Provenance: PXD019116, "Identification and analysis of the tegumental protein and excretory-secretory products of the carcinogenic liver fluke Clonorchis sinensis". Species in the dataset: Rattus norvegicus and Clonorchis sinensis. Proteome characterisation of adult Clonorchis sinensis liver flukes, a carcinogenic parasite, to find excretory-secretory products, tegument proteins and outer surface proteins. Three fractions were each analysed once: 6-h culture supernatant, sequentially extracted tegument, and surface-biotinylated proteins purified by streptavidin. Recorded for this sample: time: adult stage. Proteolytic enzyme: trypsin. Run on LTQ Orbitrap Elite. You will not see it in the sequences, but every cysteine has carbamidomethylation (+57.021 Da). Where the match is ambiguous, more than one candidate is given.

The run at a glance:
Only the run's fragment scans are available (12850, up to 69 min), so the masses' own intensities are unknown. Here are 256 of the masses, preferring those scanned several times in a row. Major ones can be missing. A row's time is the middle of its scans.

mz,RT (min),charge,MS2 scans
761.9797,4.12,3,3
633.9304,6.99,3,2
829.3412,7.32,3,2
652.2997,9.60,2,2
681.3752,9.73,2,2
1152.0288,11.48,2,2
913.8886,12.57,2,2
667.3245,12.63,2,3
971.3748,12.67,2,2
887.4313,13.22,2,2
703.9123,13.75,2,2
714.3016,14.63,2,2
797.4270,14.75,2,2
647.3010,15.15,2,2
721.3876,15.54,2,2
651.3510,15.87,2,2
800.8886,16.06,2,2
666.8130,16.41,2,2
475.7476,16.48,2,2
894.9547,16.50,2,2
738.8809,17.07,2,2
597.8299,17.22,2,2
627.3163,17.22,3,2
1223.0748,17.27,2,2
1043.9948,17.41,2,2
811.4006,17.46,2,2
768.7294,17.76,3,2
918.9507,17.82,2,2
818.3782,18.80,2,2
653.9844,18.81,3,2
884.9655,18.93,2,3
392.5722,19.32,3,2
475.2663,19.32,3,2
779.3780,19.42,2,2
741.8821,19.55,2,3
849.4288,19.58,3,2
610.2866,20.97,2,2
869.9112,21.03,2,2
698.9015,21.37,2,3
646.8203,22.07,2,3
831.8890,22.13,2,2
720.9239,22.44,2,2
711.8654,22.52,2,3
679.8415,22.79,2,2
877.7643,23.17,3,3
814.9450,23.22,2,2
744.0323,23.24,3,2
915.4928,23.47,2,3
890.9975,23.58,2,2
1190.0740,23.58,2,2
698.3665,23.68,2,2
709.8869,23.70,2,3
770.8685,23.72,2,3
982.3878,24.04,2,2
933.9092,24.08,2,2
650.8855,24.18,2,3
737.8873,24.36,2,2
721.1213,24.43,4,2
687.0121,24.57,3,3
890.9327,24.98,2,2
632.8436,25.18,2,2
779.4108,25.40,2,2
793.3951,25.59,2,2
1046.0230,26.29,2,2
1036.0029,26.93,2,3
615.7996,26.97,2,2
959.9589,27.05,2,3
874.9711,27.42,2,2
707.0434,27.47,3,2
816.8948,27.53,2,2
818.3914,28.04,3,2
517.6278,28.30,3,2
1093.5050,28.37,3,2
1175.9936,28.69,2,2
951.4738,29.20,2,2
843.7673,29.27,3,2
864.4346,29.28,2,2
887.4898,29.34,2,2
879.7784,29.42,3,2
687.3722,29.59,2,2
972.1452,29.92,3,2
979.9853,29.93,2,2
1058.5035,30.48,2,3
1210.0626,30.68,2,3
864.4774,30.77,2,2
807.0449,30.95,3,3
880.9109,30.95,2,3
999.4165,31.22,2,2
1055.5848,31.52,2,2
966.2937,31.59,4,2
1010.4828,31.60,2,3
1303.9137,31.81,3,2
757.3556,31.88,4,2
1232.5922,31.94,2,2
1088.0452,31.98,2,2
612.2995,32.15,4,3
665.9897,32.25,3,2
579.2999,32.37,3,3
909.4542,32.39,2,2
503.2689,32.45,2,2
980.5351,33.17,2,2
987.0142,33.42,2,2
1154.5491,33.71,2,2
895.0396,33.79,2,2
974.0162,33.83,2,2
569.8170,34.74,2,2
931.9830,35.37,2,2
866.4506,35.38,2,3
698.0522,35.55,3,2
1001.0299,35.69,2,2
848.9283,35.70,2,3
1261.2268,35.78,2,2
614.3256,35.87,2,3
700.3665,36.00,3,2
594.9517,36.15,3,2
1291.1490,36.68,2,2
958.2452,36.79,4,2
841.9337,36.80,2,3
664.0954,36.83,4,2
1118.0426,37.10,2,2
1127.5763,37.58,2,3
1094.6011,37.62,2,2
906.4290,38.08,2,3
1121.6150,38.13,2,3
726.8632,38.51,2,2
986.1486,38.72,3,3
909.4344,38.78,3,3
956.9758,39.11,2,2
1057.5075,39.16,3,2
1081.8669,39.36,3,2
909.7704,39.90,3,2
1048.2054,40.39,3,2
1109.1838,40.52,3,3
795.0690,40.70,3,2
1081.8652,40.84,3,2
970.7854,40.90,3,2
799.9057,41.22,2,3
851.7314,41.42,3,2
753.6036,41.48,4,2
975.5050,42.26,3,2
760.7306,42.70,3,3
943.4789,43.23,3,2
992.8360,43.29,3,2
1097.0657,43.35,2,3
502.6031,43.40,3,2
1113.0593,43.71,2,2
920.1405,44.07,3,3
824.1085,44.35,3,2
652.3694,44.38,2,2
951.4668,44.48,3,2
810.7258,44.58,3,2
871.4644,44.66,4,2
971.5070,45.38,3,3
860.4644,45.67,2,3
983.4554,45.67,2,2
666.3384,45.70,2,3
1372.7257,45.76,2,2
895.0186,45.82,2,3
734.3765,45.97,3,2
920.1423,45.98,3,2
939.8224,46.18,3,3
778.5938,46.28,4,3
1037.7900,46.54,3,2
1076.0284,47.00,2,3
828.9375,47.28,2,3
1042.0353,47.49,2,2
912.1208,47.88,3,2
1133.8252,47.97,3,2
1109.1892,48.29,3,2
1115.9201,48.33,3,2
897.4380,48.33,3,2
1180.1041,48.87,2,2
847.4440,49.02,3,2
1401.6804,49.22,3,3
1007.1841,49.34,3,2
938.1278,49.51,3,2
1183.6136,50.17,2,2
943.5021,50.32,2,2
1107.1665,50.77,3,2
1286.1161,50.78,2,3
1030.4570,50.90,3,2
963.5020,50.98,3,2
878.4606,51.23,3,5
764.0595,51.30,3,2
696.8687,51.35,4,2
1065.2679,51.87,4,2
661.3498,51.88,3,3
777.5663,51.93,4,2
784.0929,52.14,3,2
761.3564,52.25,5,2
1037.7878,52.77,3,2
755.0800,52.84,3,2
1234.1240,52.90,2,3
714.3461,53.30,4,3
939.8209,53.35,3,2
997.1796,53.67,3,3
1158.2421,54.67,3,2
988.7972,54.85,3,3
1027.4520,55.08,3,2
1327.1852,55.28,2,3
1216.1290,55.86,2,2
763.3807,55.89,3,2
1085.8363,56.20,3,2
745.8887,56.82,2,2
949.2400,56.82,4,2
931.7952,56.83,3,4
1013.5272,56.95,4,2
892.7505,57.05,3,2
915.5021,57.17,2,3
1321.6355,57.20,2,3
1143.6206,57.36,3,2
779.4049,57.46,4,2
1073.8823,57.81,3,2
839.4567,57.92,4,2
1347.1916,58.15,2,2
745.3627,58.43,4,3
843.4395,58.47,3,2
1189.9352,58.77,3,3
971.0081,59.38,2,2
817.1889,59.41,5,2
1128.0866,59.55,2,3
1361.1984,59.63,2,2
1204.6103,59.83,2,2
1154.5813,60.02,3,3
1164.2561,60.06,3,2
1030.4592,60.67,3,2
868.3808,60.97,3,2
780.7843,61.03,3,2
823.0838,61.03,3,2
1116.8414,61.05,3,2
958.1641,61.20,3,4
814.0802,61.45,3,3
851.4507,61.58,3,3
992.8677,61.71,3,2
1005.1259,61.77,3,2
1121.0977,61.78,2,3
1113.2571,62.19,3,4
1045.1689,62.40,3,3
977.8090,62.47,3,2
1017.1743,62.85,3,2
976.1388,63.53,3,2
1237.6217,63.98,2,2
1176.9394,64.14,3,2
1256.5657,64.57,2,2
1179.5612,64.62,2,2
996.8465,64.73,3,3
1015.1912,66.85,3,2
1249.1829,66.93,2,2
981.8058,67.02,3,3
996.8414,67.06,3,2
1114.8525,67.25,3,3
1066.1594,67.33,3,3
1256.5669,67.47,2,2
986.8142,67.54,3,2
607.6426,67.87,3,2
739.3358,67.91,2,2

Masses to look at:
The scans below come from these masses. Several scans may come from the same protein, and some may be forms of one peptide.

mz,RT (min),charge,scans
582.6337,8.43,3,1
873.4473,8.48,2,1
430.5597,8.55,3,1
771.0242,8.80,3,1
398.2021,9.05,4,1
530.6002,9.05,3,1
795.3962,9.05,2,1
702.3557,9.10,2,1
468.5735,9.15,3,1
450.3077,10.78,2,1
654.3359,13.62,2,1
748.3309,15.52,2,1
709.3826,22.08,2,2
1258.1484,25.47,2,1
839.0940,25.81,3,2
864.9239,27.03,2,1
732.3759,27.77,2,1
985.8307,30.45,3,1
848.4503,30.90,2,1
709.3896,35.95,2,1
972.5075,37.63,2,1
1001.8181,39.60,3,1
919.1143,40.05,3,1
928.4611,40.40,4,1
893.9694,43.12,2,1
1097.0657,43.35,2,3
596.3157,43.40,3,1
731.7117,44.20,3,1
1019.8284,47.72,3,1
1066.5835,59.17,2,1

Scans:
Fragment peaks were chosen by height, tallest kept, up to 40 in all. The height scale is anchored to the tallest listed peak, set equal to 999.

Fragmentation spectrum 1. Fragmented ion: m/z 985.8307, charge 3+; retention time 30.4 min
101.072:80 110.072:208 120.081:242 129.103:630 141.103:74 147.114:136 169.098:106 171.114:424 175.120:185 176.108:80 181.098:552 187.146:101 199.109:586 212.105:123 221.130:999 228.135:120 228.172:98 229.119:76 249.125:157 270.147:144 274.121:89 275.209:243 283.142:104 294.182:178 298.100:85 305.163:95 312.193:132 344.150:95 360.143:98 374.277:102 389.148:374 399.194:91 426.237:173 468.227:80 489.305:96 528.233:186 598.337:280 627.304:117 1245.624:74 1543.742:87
Possible identities:
- TFPTINPATEEVICHVQEGDVEDVKK, 0.60
Protein: a variant or close relative of Retinal dehydrogenase 1 (CLF_103565, G7Y9X8), if the peptide is right
Peak labels: 101.07 Q immonium | 110.07 H immonium | 120.08 F immonium | 129.10 y1-H2O | 147.11 y1 | 221.13 a2 | 249.13 b2 | 270.15 internal PAT | 275.21 y2 | 283.14 internal NPA | 294.18 internal PTI-H2O | 312.19 internal PTI | 344.15 internal DVE | 360.14 internal TEE | 374.28 y3 | 426.24 internal PTIN | 489.31 y4 | 528.23 internal PATEE | 627.30 internal PATEEV

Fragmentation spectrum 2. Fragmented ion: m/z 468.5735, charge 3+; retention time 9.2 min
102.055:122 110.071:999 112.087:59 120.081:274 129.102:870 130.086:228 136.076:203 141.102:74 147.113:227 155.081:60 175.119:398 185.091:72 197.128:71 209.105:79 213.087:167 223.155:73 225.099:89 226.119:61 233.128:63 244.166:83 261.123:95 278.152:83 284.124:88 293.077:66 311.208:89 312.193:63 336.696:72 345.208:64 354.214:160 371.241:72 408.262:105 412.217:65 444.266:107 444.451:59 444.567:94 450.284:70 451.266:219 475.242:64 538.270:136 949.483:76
Possible identities:
- NPDKPGEKPYMK, 0.90
Protein: Succinate dehydrogenase [ubiquinone] iron-sulfur subunit, mitochondrial (CSKR_107967, A0A8T1LZC8)
Peak labels: 102.06 E immonium | 129.10 y1-H2O | 130.09 y1-NH3 | 136.08 Y immonium | 147.11 y1 | 278.15 y2 | 475.24 y8^2+ | 538.27 y4 | 949.48 y8

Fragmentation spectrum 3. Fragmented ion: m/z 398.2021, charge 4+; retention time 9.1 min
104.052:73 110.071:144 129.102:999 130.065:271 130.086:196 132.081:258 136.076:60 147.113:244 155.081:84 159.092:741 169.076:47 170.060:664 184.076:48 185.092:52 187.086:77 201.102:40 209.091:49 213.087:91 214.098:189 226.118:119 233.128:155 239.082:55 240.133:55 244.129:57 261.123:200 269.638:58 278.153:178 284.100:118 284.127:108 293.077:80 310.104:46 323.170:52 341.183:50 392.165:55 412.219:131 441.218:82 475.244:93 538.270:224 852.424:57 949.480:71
Against scan 2, the neutral mass is about 186.08 Da heavier. Recurring here: scan 2's y1, y2, y4, y8 and y8^2+.
Possible identities:
- WNPDKPGEKPYMK, 0.99
Protein: Succinate dehydrogenase [ubiquinone] iron-sulfur subunit, mitochondrial (CSKR_107967, A0A8T1LZC8)
Peak labels: 104.05 M immonium | 129.10 y1-H2O | 130.09 y1-NH3 | 136.08 Y immonium | 147.11 y1 | 159.09 W immonium | 261.12 y2-NH3 | 269.64 y4^2+ | 278.15 y2 | 284.10 b2-NH3 | 323.17 y11^4+ | 341.18 internal PDK | 392.17 internal PYM | 412.22 internal KPGE | 441.22 y3 | 475.24 y8^2+ | 538.27 y4 | 852.42 y7 | 949.48 y8

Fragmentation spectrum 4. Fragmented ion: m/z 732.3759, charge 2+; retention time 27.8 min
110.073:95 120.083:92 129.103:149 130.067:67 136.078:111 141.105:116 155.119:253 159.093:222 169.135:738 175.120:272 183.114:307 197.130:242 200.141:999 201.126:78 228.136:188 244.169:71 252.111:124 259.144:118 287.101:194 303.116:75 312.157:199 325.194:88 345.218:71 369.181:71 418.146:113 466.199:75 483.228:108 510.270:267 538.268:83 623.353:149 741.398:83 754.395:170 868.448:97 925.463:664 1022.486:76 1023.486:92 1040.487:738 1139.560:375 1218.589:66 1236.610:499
Possible identities:
- NLPVDGNMISFTR, 0.99
Protein: a variant or close relative of Retinal dehydrogenase 1 (CLF_103565, G7Y9X8)
Peak labels: 120.08 F immonium | 169.14 internal PV-CO | 175.12 y1 | 183.11 internal IS-H2O | 197.13 internal PV | 200.14 a2 | 201.13 internal IS | 228.14 b2 | 259.14 y2-NH3 | 287.10 internal DGN | 303.12 internal GNM | 312.16 internal PVD | 369.18 internal PVDG | 510.27 y4 | 623.35 y5 | 754.40 y6 | 868.45 y7 | 925.46 y8 | 1022.49 y9-H2O | 1023.49 y9-H2O iso1 | 1040.49 y9 | 1139.56 y10 | 1236.61 y11

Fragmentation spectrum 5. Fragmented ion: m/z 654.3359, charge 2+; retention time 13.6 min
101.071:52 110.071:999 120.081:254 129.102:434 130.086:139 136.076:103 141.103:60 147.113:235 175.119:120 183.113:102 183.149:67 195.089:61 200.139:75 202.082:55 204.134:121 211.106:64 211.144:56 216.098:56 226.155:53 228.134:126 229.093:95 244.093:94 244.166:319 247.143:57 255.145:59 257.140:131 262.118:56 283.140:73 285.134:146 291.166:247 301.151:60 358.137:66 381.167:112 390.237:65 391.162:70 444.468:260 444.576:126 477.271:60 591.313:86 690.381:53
Possible identities:
- INNEFVNSVSGK, 0.99
Protein: Retinal dehydrogenase 1 (CLF_103565, G7Y9X8)
Peak labels: 120.08 F immonium | 129.10 y1-H2O | 130.09 y1-NH3 | 147.11 y1 | 200.14 a2 | 204.13 y2 | 211.11 b2-NH3 | 228.13 b2 | 283.14 internal VNS-H2O | 291.17 y3 | 301.15 internal VNS | 358.14 internal NNE | 390.24 y4 | 391.16 internal NEF | 477.27 y5 | 591.31 y6 | 690.38 y7

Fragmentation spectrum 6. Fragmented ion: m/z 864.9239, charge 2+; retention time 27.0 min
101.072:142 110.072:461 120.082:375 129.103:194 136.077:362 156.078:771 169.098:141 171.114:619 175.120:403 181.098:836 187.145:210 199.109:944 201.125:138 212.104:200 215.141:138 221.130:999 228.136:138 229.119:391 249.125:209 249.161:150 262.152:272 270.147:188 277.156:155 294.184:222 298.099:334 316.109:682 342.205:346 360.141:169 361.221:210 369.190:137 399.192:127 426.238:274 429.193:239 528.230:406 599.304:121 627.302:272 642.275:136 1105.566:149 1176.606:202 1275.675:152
Possible identities:
- TFPTINPATEEVICH, 0.40
Protein: Retinal dehydrogenase 1 (CLF_103565, G7Y9X8), if the peptide is right
Peak labels: 110.07 H immonium | 120.08 F immonium | 156.08 y1 | 221.13 a2 | 249.13 b2 | 270.15 internal PAT | 298.10 y2-H2O | 316.11 y2 | 342.21 internal EVI | 360.14 internal TEE | 426.24 internal PTIN | 429.19 y3 | 528.23 internal PATEE | 627.30 internal PATEEV

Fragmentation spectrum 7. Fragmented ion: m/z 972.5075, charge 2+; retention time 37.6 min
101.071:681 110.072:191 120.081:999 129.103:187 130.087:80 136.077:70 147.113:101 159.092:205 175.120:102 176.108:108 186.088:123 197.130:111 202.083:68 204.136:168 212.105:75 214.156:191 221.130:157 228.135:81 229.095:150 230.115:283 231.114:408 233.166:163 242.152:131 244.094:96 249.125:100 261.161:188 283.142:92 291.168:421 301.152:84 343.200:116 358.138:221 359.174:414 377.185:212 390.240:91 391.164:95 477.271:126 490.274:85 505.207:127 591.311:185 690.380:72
Against scan 5, the neutral mass is about 636.34 Da heavier. Shared peaks include that scan's y1, y2, y3, y4, y5, y6 and y7.
Possible identities:
- FTQLFINNEFVNSVSGK, 0.99
Protein: Retinal dehydrogenase 1 (CLF_103565, G7Y9X8)
Peak labels: 101.07 Q immonium | 120.08 F immonium | 129.10 y1-H2O | 130.09 y1-NH3 | 147.11 y1 | 202.08 internal NS | 204.14 y2 | 212.11 internal TQ-H2O | 214.16 internal QL-CO | 221.13 a2 | 228.14 internal IN | 229.10 internal NN | 230.12 internal TQ | 231.11 b2-H2O | 233.17 internal LF-CO | 242.15 internal QL | 244.09 internal NE | 249.13 b2 | 261.16 internal LF | 283.14 internal VNS-H2O | 291.17 y3 | 301.15 internal VNS | 343.20 internal TQL | 358.14 internal NNE | 359.17 b3-H2O | 377.19 b3 | 390.24 y4 | 391.16 internal NEF | 477.27 y5 | 490.27 b4 | 505.21 internal NNEF | 591.31 y6 | 690.38 y7

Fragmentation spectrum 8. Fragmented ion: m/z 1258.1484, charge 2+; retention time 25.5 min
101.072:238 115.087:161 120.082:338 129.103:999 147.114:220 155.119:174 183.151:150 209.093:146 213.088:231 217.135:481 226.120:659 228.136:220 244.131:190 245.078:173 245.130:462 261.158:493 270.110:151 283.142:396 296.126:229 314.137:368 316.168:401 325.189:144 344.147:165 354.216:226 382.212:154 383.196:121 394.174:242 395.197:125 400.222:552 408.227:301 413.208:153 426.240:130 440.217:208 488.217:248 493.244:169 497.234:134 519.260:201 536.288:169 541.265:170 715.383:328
Possible identities:
- KVGDPFAPDTVQGPQVDEVQFNK, 0.90
Protein: a variant or close relative of Retinal dehydrogenase 1 (CLF_103565, G7Y9X8)
Peak labels: 101.07 Q immonium | 120.08 F immonium | 129.10 y1-H2O | 147.11 y1 | 244.13 y2-NH3 | 261.16 y2 | 270.11 internal GDP | 283.14 internal QGP | 296.13 internal PDT-H2O | 314.14 internal PDT | 316.17 internal PFA | 325.19 internal PQV | 344.15 internal VDE | 382.21 b4-H2O | 383.20 b4-NH3 | 400.22 b4 | 408.23 y3 | 413.21 internal PDTV | 440.22 internal PQVD | 519.26 y4-NH3 | 536.29 y4 | 541.27 internal PDTVQ | 715.38 b7

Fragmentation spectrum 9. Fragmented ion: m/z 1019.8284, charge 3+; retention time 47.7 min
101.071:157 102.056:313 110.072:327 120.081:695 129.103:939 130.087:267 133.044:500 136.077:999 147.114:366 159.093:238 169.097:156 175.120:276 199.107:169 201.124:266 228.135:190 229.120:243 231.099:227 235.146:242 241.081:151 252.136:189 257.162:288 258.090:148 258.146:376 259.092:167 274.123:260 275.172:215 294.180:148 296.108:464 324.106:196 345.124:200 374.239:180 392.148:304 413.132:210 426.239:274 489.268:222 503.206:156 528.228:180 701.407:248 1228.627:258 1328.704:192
Possible identities:
- KFPTINPATEEVICYVEEGDFEDVQK, 0.90
Protein: a variant or close relative of Retinal dehydrogenase 1 (CLF_103565, G7Y9X8)
Peak labels: 101.07 Q immonium | 102.06 E immonium | 120.08 F immonium | 129.10 y1-H2O | 130.09 y1-NH3 | 133.04 C(cam) immonium | 136.08 Y immonium | 147.11 y1 | 257.16 y2-H2O | 258.15 y2-NH3 | 275.17 y2 | 294.18 b5^2+ | 374.24 y3 | 392.15 internal DFE | 426.24 b8-H2O^2+ | 489.27 y4 | 528.23 internal PATEE | 701.41 b6 | 1228.63 b11

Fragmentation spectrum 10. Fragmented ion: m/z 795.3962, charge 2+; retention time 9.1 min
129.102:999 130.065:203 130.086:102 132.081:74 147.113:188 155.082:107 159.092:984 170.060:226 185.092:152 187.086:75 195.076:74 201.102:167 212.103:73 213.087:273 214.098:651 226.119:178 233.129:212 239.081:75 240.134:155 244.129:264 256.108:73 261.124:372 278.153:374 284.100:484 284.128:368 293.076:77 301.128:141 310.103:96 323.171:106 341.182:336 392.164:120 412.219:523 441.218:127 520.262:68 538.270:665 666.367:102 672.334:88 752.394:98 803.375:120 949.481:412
The same neutral mass as scan 3, in a different charge state and at about the same time. Shared peaks include that scan's y1, y2, y3, y4 and y8.
Possible identities:
- WNPDKPGEKPYMK, 0.99
Protein: Succinate dehydrogenase [ubiquinone] iron-sulfur subunit, mitochondrial (CSKR_107967, A0A8T1LZC8)
Peak labels: 129.10 y1-H2O | 130.09 y1-NH3 | 147.11 y1 | 159.09 W immonium | 261.12 y2-NH3 | 278.15 y2 | 284.10 b2-NH3 | 301.13 b2 | 341.18 internal PDK | 392.16 internal PYM | 412.22 internal KPGE | 441.22 y3 | 520.26 y4-H2O | 538.27 y4 | 666.37 y5 | 672.33 internal PGEKPY | 949.48 y8

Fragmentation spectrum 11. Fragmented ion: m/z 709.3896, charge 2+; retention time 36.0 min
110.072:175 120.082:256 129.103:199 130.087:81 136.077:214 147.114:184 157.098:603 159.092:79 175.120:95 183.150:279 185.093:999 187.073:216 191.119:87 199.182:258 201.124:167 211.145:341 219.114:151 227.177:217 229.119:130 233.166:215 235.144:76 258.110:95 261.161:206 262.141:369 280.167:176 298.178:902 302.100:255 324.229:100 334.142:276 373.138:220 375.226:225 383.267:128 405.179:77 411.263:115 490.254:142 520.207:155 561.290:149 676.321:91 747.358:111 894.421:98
Possible identities:
- SPLIIFADADLDK, 0.99
Protein: a variant or close relative of Retinal dehydrogenase 1 (CLF_103565, G7Y9X8)
Peak labels: 120.08 F immonium | 129.10 y1-H2O | 130.09 y1-NH3 | 147.11 y1 | 157.10 a2 | 183.15 internal PL-CO | 185.09 b2 | 187.07 internal AD | 191.12 internal FA-CO | 199.18 internal LI-CO | 201.12 internal DL-CO | 211.15 internal PL | 219.11 internal FA | 227.18 internal LI | 229.12 internal DL | 233.17 internal IF-CO | 258.11 internal ADA | 261.16 internal IF | 262.14 y2 | 280.17 b3-H2O | 298.18 b3 | 302.10 internal DAD | 324.23 internal PLI | 334.14 internal FAD | 373.14 internal ADAD | 375.23 y3 | 383.27 a4 | 405.18 internal FADA | 411.26 b4 | 490.25 y4 | 561.29 y5 | 676.32 y6 | 747.36 y7 | 894.42 y8

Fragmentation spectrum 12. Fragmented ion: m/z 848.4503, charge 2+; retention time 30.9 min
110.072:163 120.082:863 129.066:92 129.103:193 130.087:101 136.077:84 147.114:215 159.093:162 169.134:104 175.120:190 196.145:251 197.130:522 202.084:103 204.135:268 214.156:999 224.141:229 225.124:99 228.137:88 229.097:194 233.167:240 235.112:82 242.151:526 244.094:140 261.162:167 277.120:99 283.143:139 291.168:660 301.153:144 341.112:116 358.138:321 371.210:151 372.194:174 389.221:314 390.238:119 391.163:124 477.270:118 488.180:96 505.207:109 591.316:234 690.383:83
Against scan 7, the neutral mass is about 248.11 Da lighter. Shared peaks include scan 7's y1, y2, y3, y4, y5, y6 and y7.
Possible identities:
- QLFINNEFVNSVSGK, 0.99
Protein: Retinal dehydrogenase 1 (CLF_103565, G7Y9X8)
Peak labels: 120.08 F immonium | 129.10 y1-H2O | 130.09 y1-NH3 | 147.11 y1 | 202.08 internal NS | 204.14 y2 | 214.16 a2 | 224.14 b2-H2O | 225.12 b2-NH3 | 228.14 internal IN | 229.10 internal NN | 233.17 internal LF-CO | 242.15 b2 | 244.09 internal NE | 261.16 internal LF | 277.12 internal EF | 283.14 internal VNS-H2O | 291.17 y3 | 301.15 internal VNS | 358.14 internal NNE | 371.21 b3-H2O | 372.19 b3-NH3 | 389.22 b3 | 390.24 y4 | 391.16 internal NEF | 477.27 y5 | 505.21 internal NNEF | 591.32 y6 | 690.38 y7

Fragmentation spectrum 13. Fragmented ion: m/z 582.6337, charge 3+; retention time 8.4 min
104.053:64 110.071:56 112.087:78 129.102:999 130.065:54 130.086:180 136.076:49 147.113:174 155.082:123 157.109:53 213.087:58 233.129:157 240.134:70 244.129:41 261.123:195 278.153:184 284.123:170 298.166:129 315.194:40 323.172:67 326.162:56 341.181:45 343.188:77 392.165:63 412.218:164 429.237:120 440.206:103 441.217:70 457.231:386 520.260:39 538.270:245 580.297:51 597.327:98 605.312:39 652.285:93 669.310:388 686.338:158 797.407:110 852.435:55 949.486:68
Relative to scan 3, the neutral mass is about 156.10 Da heavier. Recurring here: scan 3's y1, y2, y3, y4, y7 and y8.
Possible identities:
- RWNPDKPGEKPYMK, 0.99
Protein: Succinate dehydrogenase [ubiquinone] iron-sulfur subunit, mitochondrial (CSKR_107967, A0A8T1LZC8)
Peak labels: 104.05 M immonium | 112.09 R-NH3 immonium | 129.10 y1-H2O | 130.09 y1-NH3 | 136.08 Y immonium | 147.11 y1 | 155.08 internal PG | 213.09 internal PD | 244.13 internal DK | 261.12 y2-NH3 | 278.15 y2 | 284.12 internal PGE | 315.19 a2 | 326.16 b2-NH3 | 341.18 internal PDK | 343.19 b2 | 392.17 internal PYM | 412.22 internal KPGE | 429.24 a3 | 440.21 b3-NH3 | 441.22 y3 | 457.23 b3 | 520.26 y4-H2O | 538.27 y4 | 652.29 b5-NH3 | 669.31 b5 | 797.41 b6 | 852.44 y7 | 949.49 y8

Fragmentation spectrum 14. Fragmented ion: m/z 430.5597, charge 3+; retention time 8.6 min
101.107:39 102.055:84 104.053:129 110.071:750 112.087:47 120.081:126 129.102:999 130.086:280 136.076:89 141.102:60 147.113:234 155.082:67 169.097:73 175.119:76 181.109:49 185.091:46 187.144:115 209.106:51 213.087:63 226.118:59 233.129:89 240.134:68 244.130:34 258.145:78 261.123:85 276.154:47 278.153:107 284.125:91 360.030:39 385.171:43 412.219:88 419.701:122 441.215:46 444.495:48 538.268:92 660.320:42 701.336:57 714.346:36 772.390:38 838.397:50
Compared with scan 2, this peptide measures about 114.04 Da lighter. Recurring here: scan 2's y1, y2 and y4.
Possible identities:
- PDKPGEKPYMK, 0.99
Protein: Succinate dehydrogenase [ubiquinone] iron-sulfur subunit, mitochondrial (CSKR_107967, A0A8T1LZC8)
Peak labels: 101.11 K immonium | 102.06 E immonium | 104.05 M immonium | 129.10 y1-H2O | 130.09 y1-NH3 | 136.08 Y immonium | 147.11 y1 | 185.09 a2 | 213.09 b2 | 261.12 y2-NH3 | 278.15 y2 | 284.13 internal PGE | 412.22 internal KPGE | 441.22 y3 | 538.27 y4

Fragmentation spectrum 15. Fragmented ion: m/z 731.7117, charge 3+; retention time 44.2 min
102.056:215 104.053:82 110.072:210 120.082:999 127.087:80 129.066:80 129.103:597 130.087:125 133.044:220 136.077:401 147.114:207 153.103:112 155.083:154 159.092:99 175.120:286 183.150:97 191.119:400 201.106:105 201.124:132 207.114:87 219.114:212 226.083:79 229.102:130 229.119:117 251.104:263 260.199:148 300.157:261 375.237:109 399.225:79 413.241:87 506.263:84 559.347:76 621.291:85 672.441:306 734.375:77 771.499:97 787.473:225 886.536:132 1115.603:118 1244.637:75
Possible identities:
- DYKVDLNECGPMVLDALIK, 0.90
Protein: Succinate dehydrogenase [ubiquinone] iron-sulfur subunit, mitochondrial (CSKR_107967, A0A8T1LZC8)
Peak labels: 102.06 E immonium | 104.05 M immonium | 129.10 y1-H2O | 130.09 y1-NH3 | 133.04 C(cam) immonium | 136.08 Y immonium | 147.11 y1 | 251.10 a2 | 260.20 y2 | 300.16 internal LDA | 399.23 internal VLDA | 413.24 internal LDAL | 506.26 b4 | 559.35 y5 | 621.29 b5 | 734.38 b6 | 771.50 y7

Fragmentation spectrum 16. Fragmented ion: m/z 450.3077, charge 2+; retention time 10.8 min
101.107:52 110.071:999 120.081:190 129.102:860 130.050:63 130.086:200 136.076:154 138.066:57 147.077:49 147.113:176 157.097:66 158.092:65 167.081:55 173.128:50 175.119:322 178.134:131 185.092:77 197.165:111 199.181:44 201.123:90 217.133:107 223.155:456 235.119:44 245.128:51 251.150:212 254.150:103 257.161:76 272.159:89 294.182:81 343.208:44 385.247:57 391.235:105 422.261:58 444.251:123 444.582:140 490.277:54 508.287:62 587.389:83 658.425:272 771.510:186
Possible identities:
- KLASLIVR, 0.99
Protein: a variant or close relative of Retinal dehydrogenase 1 (CLF_103565, G7Y9X8)
Peak labels: 101.11 a1 | 158.09 y1-NH3 | 175.12 y1 | 257.16 y2-NH3 | 587.39 y5 | 658.43 y6 | 771.51 y7

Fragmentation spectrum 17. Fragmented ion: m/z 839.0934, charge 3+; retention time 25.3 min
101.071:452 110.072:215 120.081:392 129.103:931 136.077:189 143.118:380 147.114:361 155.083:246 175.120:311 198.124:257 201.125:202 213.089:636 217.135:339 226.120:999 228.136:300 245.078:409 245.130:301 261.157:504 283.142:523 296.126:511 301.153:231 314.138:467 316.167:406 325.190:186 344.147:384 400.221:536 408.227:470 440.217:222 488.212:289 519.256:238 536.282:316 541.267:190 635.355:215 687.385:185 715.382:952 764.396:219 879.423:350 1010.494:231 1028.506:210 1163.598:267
Same neutral mass as scan 8, in a different charge state and at about the same time. Shared peaks include that scan's b4, b7, y1, y2, y3 and y4.
Possible identities:
- KVGDPFAPDTVQGPQVDEVQFNK, 0.90
Protein: a variant or close relative of Retinal dehydrogenase 1 (CLF_103565, G7Y9X8)
Peak labels: 101.07 Q immonium | 120.08 F immonium | 129.10 y1-H2O | 147.11 y1 | 261.16 y2 | 283.14 internal QGP | 296.13 internal PDT-H2O | 314.14 internal PDT | 316.17 internal PFA | 325.19 internal PQV | 344.15 internal VDE | 400.22 b4 | 408.23 y3 | 440.22 y7^2+ | 519.26 y4-NH3 | 536.28 y4 | 541.27 internal PDTVQ | 635.36 y5 | 687.39 a7 | 715.38 b7 | 764.40 y6 | 879.42 y7 | 1010.49 b10-H2O | 1028.51 b10

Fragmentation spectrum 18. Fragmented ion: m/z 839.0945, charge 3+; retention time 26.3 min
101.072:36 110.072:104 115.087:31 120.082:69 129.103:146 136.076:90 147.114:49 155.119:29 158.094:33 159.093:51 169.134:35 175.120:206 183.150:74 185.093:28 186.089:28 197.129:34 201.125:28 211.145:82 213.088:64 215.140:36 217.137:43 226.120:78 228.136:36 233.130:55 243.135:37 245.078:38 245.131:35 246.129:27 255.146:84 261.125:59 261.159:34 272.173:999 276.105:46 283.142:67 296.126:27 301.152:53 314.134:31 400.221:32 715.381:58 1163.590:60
The same precursor as scan 17. The peaks in common include that scan's b4, b7, y1 and y2.
Possible identities:
- KVGDPFAPDTVQGPQVDEVQFNK, 0.60
Protein: a variant or close relative of Retinal dehydrogenase 1 (CLF_103565, G7Y9X8), if the peptide is right
Peak labels: 101.07 Q immonium | 120.08 F immonium | 129.10 y1-H2O | 147.11 y1 | 211.15 b2-NH3 | 261.16 y2 | 400.22 b4 | 715.38 b7

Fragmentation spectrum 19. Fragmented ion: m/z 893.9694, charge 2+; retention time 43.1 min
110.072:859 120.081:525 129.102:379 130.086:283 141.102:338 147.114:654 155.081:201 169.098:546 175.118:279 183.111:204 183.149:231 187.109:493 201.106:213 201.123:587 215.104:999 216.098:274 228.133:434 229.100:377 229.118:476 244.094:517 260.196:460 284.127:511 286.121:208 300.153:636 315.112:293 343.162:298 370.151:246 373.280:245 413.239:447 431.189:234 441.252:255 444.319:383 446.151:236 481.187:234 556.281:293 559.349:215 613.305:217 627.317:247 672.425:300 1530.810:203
Compared with scan 15, the neutral mass is about 406.19 Da lighter. The peaks in common include scan 15's y1, y2 and y5. Shifted by that mass: scan 15's b5 to 215.10 (b2 here).
Possible identities:
- VDLNECGPMVLDALIK, 0.90
Protein: Succinate dehydrogenase [ubiquinone] iron-sulfur subunit, mitochondrial (CSKR_107967, A0A8T1LZC8)
Peak labels: 129.10 y1-H2O | 130.09 y1-NH3 | 147.11 y1 | 187.11 a2 | 215.10 b2 | 260.20 y2 | 286.12 internal GPM | 315.11 internal CGP | 343.16 internal DLN | 373.28 y3 | 413.24 internal LDAL | 441.25 internal PMVL | 444.32 y4 | 446.15 internal CGPM | 556.28 internal PMVLD | 559.35 y5 | 627.32 internal PMVLDA | 672.43 y6

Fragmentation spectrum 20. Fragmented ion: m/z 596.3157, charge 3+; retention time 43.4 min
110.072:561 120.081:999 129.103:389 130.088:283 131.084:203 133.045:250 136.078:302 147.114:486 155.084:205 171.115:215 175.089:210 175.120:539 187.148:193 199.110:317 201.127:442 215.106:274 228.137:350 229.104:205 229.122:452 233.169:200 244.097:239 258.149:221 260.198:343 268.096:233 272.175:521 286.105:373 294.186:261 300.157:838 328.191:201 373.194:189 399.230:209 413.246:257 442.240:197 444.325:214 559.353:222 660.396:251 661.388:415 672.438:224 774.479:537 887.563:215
The same neutral mass as scan 19, at another charge and at about the same time. Recurring here: scan 19's b2, y1, y2, y4, y5 and y6.
Possible identities:
- VDLNECGPMVLDALIK, 0.99
Protein: Succinate dehydrogenase [ubiquinone] iron-sulfur subunit, mitochondrial (CSKR_107967, A0A8T1LZC8)
Peak labels: 129.10 y1-H2O | 130.09 y1-NH3 | 133.05 C(cam) immonium | 147.11 y1 | 187.15 y3^2+ | 215.11 b2 | 260.20 y2 | 328.19 b3 | 442.24 b4 | 444.33 y4 | 559.35 y5 | 672.44 y6

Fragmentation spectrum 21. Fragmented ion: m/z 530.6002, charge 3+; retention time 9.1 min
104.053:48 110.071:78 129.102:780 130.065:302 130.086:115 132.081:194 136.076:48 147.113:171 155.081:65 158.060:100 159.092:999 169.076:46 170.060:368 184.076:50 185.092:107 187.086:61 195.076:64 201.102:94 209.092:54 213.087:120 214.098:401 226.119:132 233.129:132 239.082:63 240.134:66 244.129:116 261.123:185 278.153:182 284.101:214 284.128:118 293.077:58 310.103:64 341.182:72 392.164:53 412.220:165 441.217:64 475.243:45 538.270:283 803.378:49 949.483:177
Same neutral mass as scan 3, at another charge and at about the same time. Recurring here: scan 3's y1, y2, y3, y4, y8 and y8^2+.
Possible identities:
- WNPDKPGEKPYMK, 0.90
Protein: Succinate dehydrogenase [ubiquinone] iron-sulfur subunit, mitochondrial (CSKR_107967, A0A8T1LZC8)
Peak labels: 104.05 M immonium | 129.10 y1-H2O | 130.09 y1-NH3 | 136.08 Y immonium | 147.11 y1 | 159.09 W immonium | 261.12 y2-NH3 | 278.15 y2 | 284.10 b2-NH3 | 341.18 internal PDK | 392.16 internal PYM | 412.22 internal KPGE | 441.22 y3 | 475.24 y8^2+ | 538.27 y4 | 949.48 y8

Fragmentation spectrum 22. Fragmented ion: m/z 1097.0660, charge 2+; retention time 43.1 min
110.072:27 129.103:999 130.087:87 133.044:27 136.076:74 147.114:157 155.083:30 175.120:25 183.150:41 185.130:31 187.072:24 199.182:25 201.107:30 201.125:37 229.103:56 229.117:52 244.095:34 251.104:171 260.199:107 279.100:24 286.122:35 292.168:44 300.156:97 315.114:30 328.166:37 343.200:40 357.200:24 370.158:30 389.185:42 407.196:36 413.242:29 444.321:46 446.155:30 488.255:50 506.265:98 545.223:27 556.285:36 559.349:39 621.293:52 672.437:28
The same neutral mass as scan 15, at another charge. The peaks in common include scan 15's b4, b5, y1, y2 and y5.
Possible identities:
- DYKVDLNECGPMVLDALIK, 0.99
Protein: Succinate dehydrogenase [ubiquinone] iron-sulfur subunit, mitochondrial (CSKR_107967, A0A8T1LZC8)
Peak labels: 129.10 y1-H2O | 130.09 y1-NH3 | 133.04 C(cam) immonium | 136.08 Y immonium | 147.11 y1 | 251.10 a2 | 260.20 y2 | 279.10 b2 | 286.12 internal GPM | 300.16 internal LDA | 315.11 internal CGP | 343.20 internal KVD | 389.19 b3-H2O | 407.20 b3 | 413.24 internal LDAL | 444.32 y4 | 446.16 internal CGPM | 488.26 b4-H2O | 506.27 b4 | 556.29 internal PMVLD | 559.35 y5 | 621.29 b5 | 672.44 y6

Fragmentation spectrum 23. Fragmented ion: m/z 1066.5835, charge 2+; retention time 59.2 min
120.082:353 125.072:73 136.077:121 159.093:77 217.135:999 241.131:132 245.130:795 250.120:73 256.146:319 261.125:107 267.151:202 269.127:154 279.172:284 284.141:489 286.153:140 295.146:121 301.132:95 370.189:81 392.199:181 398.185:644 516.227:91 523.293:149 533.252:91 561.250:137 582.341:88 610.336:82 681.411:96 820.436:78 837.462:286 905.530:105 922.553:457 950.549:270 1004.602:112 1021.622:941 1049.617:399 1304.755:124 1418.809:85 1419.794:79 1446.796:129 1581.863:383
Possible identities:
- REPAGVVAGIVPWNYPFFL, 0.90
Protein: a variant or close relative of Retinal dehydrogenase 1 (CLF_103565, G7Y9X8)
Peak labels: 120.08 F immonium | 136.08 Y immonium | 159.09 W immonium | 269.13 b2-NH3 | 279.17 y2 | 286.15 b2 | 392.20 internal PFF | 398.19 internal PWN | 523.29 y4 | 561.25 internal PWNY | 582.34 a6 | 610.34 b6 | 820.44 b9-NH3 | 837.46 b9 | 922.55 a10 | 950.55 b10 | 1021.62 a11 | 1049.62 b11 | 1418.81 a14 | 1446.80 b14

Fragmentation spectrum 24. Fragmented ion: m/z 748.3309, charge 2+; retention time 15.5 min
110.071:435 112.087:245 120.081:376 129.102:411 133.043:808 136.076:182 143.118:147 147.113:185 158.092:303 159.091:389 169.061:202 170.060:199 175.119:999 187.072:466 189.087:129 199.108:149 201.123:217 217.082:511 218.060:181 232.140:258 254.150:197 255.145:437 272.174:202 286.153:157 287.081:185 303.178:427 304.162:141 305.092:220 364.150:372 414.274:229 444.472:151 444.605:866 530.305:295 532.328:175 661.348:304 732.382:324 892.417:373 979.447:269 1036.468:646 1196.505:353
Possible identities:
- EGICGSCAMNIAGR, 0.99
Protein: Succinate dehydrogenase [ubiquinone] iron-sulfur subunit, mitochondrial (CSKR_107967, A0A8T1LZC8)
Peak labels: 112.09 R-NH3 immonium | 133.04 C(cam) immonium | 158.09 y1-NH3 | 169.06 b2-H2O | 175.12 y1 | 187.07 b2 | 218.06 internal CG | 232.14 y2 | 286.15 y3-NH3 | 287.08 internal CGS-H2O | 303.18 y3 | 305.09 internal CGS | 530.31 y5 | 661.35 y6 | 732.38 y7 | 892.42 y8 | 979.45 y9 | 1036.47 y10 | 1196.51 y11

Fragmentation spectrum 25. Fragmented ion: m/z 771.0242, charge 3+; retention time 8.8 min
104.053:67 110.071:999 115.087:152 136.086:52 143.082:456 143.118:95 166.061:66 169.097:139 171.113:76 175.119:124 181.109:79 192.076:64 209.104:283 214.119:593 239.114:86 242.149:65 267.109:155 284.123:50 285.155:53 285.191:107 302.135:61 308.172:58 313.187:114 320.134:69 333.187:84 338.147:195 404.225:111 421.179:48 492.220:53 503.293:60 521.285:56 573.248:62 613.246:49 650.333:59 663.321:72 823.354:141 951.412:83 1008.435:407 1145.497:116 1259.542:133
Possible identities:
- AAAVAHEATMVNHGQCCVAGTR, 0.99
Protein: a variant or close relative of Retinal dehydrogenase 1 (CLF_103565, G7Y9X8)
Peak labels: 104.05 M immonium | 110.07 H immonium | 115.09 a2 | 143.08 b2 | 143.12 internal AV-CO | 171.11 internal AV | 175.12 y1 | 181.11 internal AH-CO | 209.10 internal AH | 214.12 b3 | 239.11 internal HE-CO | 242.15 internal AAV | 267.11 internal HE | 284.12 internal EAT-H2O | 285.19 a4 | 302.14 internal EAT | 308.17 internal VAH | 313.19 b4 | 320.13 internal AHE-H2O | 333.19 y3 | 338.15 internal AHE | 404.23 y4 | 503.29 y5 | 521.29 b6 | 573.25 y10^2+ | 663.32 y6 | 823.35 y7 | 951.41 y8 | 1008.44 y9 | 1145.50 y10 | 1259.54 y11

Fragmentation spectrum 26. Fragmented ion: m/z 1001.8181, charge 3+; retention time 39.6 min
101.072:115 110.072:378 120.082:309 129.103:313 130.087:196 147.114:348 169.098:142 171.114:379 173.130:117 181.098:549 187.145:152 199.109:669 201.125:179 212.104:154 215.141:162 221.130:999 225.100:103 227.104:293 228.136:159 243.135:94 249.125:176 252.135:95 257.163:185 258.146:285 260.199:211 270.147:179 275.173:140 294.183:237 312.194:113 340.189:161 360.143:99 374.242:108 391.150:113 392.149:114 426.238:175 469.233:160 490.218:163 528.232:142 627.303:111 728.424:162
Possible identities:
- TFPTINPATEEVICHVQEGDFEDVQK, 0.60
Protein: Retinal dehydrogenase 1 (CLF_103565, G7Y9X8), if the peptide is right
Peak labels: 101.07 Q immonium | 110.07 H immonium | 120.08 F immonium | 129.10 y1-H2O | 130.09 y1-NH3 | 147.11 y1 | 221.13 a2 | 249.13 b2 | 252.14 internal PAT-H2O | 257.16 y2-H2O | 258.15 y2-NH3 | 270.15 internal PAT | 275.17 y2 | 294.18 internal PTI-H2O | 312.19 internal PTI | 360.14 internal TEE | 374.24 y3 | 528.23 internal PATEE | 627.30 internal PATEEV

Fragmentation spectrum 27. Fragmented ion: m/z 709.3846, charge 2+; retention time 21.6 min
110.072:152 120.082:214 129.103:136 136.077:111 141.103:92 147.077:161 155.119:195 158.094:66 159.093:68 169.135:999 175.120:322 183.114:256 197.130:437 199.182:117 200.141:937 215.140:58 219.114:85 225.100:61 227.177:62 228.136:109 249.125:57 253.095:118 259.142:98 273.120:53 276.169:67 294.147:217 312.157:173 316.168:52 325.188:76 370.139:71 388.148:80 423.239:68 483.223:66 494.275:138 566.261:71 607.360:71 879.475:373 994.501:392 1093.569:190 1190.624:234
Possible identities:
- NLPVDGNTIAFTR, 0.99
Protein: Retinal dehydrogenase 1 (CLF_103565, G7Y9X8)
Peak labels: 120.08 F immonium | 158.09 y1-NH3 | 169.14 internal PV-CO | 175.12 y1 | 197.13 internal PV | 200.14 a2 | 215.14 internal TI | 219.11 internal AF | 228.14 b2 | 249.13 internal FT | 259.14 y2-NH3 | 273.12 internal GNT | 276.17 y2 | 312.16 internal PVD | 325.19 b3 | 388.15 internal DGNT | 423.24 y3 | 483.22 internal PVDGN | 494.28 y4 | 607.36 y5 | 879.48 y8 | 994.50 y9 | 1093.57 y10 | 1190.62 y11

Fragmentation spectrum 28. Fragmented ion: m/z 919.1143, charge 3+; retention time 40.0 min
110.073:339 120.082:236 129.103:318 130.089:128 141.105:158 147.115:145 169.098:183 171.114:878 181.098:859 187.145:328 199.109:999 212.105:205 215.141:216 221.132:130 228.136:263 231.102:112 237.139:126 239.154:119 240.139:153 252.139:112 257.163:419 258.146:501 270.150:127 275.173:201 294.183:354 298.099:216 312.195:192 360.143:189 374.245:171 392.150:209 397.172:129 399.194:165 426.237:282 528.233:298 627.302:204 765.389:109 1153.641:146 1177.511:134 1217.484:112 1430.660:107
Possible identities:
- PTINPATEEVICHVQEGDFEDVQK, 0.90
Protein: Retinal dehydrogenase 1 (CLF_103565, G7Y9X8)
Peak labels: 110.07 H immonium | 120.08 F immonium | 129.10 y1-H2O | 130.09 y1-NH3 | 141.11 internal PA-CO | 147.12 y1 | 169.10 internal PA | 171.11 a2 | 181.10 b2-H2O | 187.15 internal TI-CO | 199.11 b2 | 212.11 internal NP | 215.14 internal TI | 228.14 internal IN | 231.10 internal TE | 237.14 internal HV | 252.14 internal PAT-H2O | 257.16 y2-H2O | 258.15 y2-NH3 | 270.15 internal PAT | 275.17 y2 | 294.18 b3-H2O | 298.10 internal CH | 312.20 b3 | 360.14 internal TEE | 374.25 y3 | 392.15 internal DFE | 397.17 internal CHV | 399.19 internal PATE | 426.24 b4 | 528.23 internal PATEE | 627.30 internal PATEEV | 765.39 y6 | 1177.51 y10-NH3 | 1430.66 y12

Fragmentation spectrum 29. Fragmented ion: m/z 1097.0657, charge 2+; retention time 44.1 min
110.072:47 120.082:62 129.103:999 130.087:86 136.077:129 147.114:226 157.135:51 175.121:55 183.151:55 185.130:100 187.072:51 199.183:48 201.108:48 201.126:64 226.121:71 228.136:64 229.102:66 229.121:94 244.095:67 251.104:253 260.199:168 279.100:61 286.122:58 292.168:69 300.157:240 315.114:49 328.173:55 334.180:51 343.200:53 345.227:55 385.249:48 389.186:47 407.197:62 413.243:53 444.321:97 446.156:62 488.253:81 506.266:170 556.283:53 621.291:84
Same precursor as scan 22. Recurring here: scan 22's b2, b3, b4, b5, y1, y2 and y4.
Possible identities:
- DYKVDLNECGPMVLDALIK, 0.90
Protein: Succinate dehydrogenase [ubiquinone] iron-sulfur subunit, mitochondrial (CSKR_107967, A0A8T1LZC8)
Peak labels: 129.10 y1-H2O | 130.09 y1-NH3 | 136.08 Y immonium | 147.11 y1 | 251.10 a2 | 260.20 y2 | 279.10 b2 | 286.12 internal GPM | 300.16 internal LDA | 315.11 internal CGP | 328.17 internal PMV | 343.20 internal KVD | 389.19 b3-H2O | 407.20 b3 | 413.24 internal LDAL | 444.32 y4 | 446.16 internal CGPM | 488.25 b4-H2O | 506.27 b4 | 556.28 internal PMVLD | 621.29 b5

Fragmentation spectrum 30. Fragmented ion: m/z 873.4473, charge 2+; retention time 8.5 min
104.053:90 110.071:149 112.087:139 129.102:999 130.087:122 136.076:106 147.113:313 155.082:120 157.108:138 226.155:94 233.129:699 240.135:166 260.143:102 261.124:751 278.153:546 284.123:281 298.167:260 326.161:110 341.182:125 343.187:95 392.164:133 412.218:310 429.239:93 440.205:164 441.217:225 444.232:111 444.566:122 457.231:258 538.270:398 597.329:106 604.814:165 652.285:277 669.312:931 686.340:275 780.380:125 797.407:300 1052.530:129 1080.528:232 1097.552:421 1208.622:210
The same neutral mass as scan 13, at another charge and at about the same time. Shared peaks include scan 13's b2, b3, b5, b6, y1, y2, y3 and y4.
Possible identities:
- RWNPDKPGEKPYMK, 0.99
Protein: Succinate dehydrogenase [ubiquinone] iron-sulfur subunit, mitochondrial (CSKR_107967, A0A8T1LZC8)
Peak labels: 104.05 M immonium | 112.09 R-NH3 immonium | 129.10 y1-H2O | 130.09 y1-NH3 | 136.08 Y immonium | 147.11 y1 | 155.08 internal PG | 226.16 internal KP | 260.14 y2-H2O | 261.12 y2-NH3 | 278.15 y2 | 284.12 internal PGE | 326.16 b2-NH3 | 341.18 internal PDK | 343.19 b2 | 392.16 internal PYM | 412.22 internal KPGE | 429.24 a3 | 440.21 b3-NH3 | 441.22 y3 | 457.23 b3 | 538.27 y4 | 604.81 b10^2+ | 652.29 b5-NH3 | 669.31 b5 | 780.38 b6-NH3 | 797.41 b6 | 1052.53 a9 | 1080.53 b9 | 1208.62 b10

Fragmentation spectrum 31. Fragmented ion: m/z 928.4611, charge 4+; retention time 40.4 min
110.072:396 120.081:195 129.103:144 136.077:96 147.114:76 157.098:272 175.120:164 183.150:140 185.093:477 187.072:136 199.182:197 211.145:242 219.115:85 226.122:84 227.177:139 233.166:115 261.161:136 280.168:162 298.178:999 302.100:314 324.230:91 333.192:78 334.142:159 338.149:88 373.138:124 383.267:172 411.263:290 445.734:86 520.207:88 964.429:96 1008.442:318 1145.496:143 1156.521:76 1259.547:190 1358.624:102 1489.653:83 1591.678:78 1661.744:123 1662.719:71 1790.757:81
Possible identities:
- SPLIIFADADLDKAAAVAHEATMVNHGQCCVAGTR picked at isotope +1, 0.90
Protein: a variant or close relative of Retinal dehydrogenase 1 (CLF_103565, G7Y9X8)
Peak labels: 110.07 H immonium | 120.08 F immonium | 157.10 a2 | 175.12 y1 | 183.15 internal PL-CO | 185.09 b2 | 187.07 internal AD | 199.18 internal LI-CO | 211.15 internal PL | 219.12 internal FA | 227.18 internal LI | 233.17 internal IF-CO | 261.16 internal IF | 280.17 b3-H2O | 298.18 b3 | 302.10 internal DAD | 324.23 internal PLI | 333.19 y3 | 334.14 internal FAD | 338.15 internal AHE | 373.14 internal ADAD | 383.27 a4 | 411.26 b4 | 964.43 y17^2+ | 1008.44 y9 | 1145.50 y10 | 1259.55 y11 | 1358.62 y12 | 1489.65 y13 | 1661.74 y15

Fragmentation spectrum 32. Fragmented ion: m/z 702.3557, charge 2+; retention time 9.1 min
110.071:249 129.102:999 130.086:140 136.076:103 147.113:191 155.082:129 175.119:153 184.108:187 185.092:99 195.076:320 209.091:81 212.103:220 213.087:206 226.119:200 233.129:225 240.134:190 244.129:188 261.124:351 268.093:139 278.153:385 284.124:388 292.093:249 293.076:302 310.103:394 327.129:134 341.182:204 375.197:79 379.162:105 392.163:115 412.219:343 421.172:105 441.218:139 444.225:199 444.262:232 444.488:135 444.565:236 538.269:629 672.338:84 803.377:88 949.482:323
The same neutral mass as scan 2, in a different charge state and at about the same time. The peaks in common include that scan's y1, y2, y4 and y8.
Possible identities:
- NPDKPGEKPYMK, 0.99
Protein: Succinate dehydrogenase [ubiquinone] iron-sulfur subunit, mitochondrial (CSKR_107967, A0A8T1LZC8)
Peak labels: 129.10 y1-H2O | 130.09 y1-NH3 | 136.08 Y immonium | 147.11 y1 | 184.11 a2 | 195.08 b2-NH3 | 212.10 b2 | 261.12 y2-NH3 | 278.15 y2 | 284.12 internal PGE | 310.10 b3-NH3 | 327.13 b3 | 341.18 internal PDK | 392.16 internal PYM | 412.22 internal KPGE | 441.22 y3 | 538.27 y4 | 672.34 internal PGEKPY | 949.48 y8

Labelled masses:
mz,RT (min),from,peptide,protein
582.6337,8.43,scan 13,RWNPDKPGEKPYMK,"Succinate dehydrogenase [ubiquinone] iron-sulfur subunit, mitochondrial (A0A8T1LZC8)"
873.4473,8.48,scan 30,RWNPDKPGEKPYMK,"Succinate dehydrogenase [ubiquinone] iron-sulfur subunit, mitochondrial (A0A8T1LZC8)"
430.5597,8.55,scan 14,PDKPGEKPYMK,"Succinate dehydrogenase [ubiquinone] iron-sulfur subunit, mitochondrial (A0A8T1LZC8)"
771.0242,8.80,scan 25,AAAVAHEATMVNHGQCCVAGTR,a variant or close relative of Retinal dehydrogenase 1 (G7Y9X8)
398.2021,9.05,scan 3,WNPDKPGEKPYMK,"Succinate dehydrogenase [ubiquinone] iron-sulfur subunit, mitochondrial (A0A8T1LZC8)"
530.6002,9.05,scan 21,WNPDKPGEKPYMK,"Succinate dehydrogenase [ubiquinone] iron-sulfur subunit, mitochondrial (A0A8T1LZC8)"
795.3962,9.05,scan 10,WNPDKPGEKPYMK,"Succinate dehydrogenase [ubiquinone] iron-sulfur subunit, mitochondrial (A0A8T1LZC8)"
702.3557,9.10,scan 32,NPDKPGEKPYMK,"Succinate dehydrogenase [ubiquinone] iron-sulfur subunit, mitochondrial (A0A8T1LZC8)"
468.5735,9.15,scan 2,NPDKPGEKPYMK,"Succinate dehydrogenase [ubiquinone] iron-sulfur subunit, mitochondrial (A0A8T1LZC8)"
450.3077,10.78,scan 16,KLASLIVR,a variant or close relative of Retinal dehydrogenase 1 (G7Y9X8)
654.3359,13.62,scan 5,INNEFVNSVSGK,Retinal dehydrogenase 1 (G7Y9X8)
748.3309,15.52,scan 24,EGICGSCAMNIAGR,"Succinate dehydrogenase [ubiquinone] iron-sulfur subunit, mitochondrial (A0A8T1LZC8)"
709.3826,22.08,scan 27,NLPVDGNTIAFTR,Retinal dehydrogenase 1 (G7Y9X8)
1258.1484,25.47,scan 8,KVGDPFAPDTVQGPQVDEVQFNK,a variant or close relative of Retinal dehydrogenase 1 (G7Y9X8)
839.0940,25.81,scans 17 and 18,KVGDPFAPDTVQGPQVDEVQFNK,a variant or close relative of Retinal dehydrogenase 1 (G7Y9X8)
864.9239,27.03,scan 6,TFPTINPATEEVICH (only a guess),"Retinal dehydrogenase 1 (G7Y9X8), if the peptide is right"
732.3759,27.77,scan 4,NLPVDGNMISFTR,a variant or close relative of Retinal dehydrogenase 1 (G7Y9X8)
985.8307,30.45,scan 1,TFPTINPATEEVICHVQEGDVEDVKK (uncertain),"a variant or close relative of Retinal dehydrogenase 1 (G7Y9X8), if the peptide is right"
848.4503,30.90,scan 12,QLFINNEFVNSVSGK,Retinal dehydrogenase 1 (G7Y9X8)
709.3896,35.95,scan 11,SPLIIFADADLDK,a variant or close relative of Retinal dehydrogenase 1 (G7Y9X8)
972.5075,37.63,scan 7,FTQLFINNEFVNSVSGK,Retinal dehydrogenase 1 (G7Y9X8)
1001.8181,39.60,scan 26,TFPTINPATEEVICHVQEGDFEDVQK (uncertain),"Retinal dehydrogenase 1 (G7Y9X8), if the peptide is right"
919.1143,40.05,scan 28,PTINPATEEVICHVQEGDFEDVQK,Retinal dehydrogenase 1 (G7Y9X8)
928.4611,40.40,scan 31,SPLIIFADADLDKAAAVAHEATMVNHGQCCVAGTR picked at isotope +1,a variant or close relative of Retinal dehydrogenase 1 (G7Y9X8)
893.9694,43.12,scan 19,VDLNECGPMVLDALIK,"Succinate dehydrogenase [ubiquinone] iron-sulfur subunit, mitochondrial (A0A8T1LZC8)"
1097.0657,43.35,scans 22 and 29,DYKVDLNECGPMVLDALIK,"Succinate dehydrogenase [ubiquinone] iron-sulfur subunit, mitochondrial (A0A8T1LZC8)"
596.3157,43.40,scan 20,VDLNECGPMVLDALIK,"Succinate dehydrogenase [ubiquinone] iron-sulfur subunit, mitochondrial (A0A8T1LZC8)"
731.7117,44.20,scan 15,DYKVDLNECGPMVLDALIK,"Succinate dehydrogenase [ubiquinone] iron-sulfur subunit, mitochondrial (A0A8T1LZC8)"
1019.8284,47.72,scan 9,KFPTINPATEEVICYVEEGDFEDVQK,a variant or close relative of Retinal dehydrogenase 1 (G7Y9X8)
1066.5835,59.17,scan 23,REPAGVVAGIVPWNYPFFL,a variant or close relative of Retinal dehydrogenase 1 (G7Y9X8)

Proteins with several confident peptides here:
- Scans 2, 3, 10, 13, 14, 15, 19, 20, 21, 22, 24, 29, 30 and 32: 7 peptides of Succinate dehydrogenase [ubiquinone] iron-sulfur subunit, mitochondrial (CSKR_107967, A0A8T1LZC8). These scans cover residues 36-68 and 85-98 of its 555 residues.
- Scans 4, 5, 7, 8, 9, 11, 12, 16, 17, 23, 25, 27, 28 and 31: 13 peptides of Retinal dehydrogenase 1 (CLF_103565, G7Y9X8) or of its close relatives. Scans 1, 6, 18 and 26 may belong here too.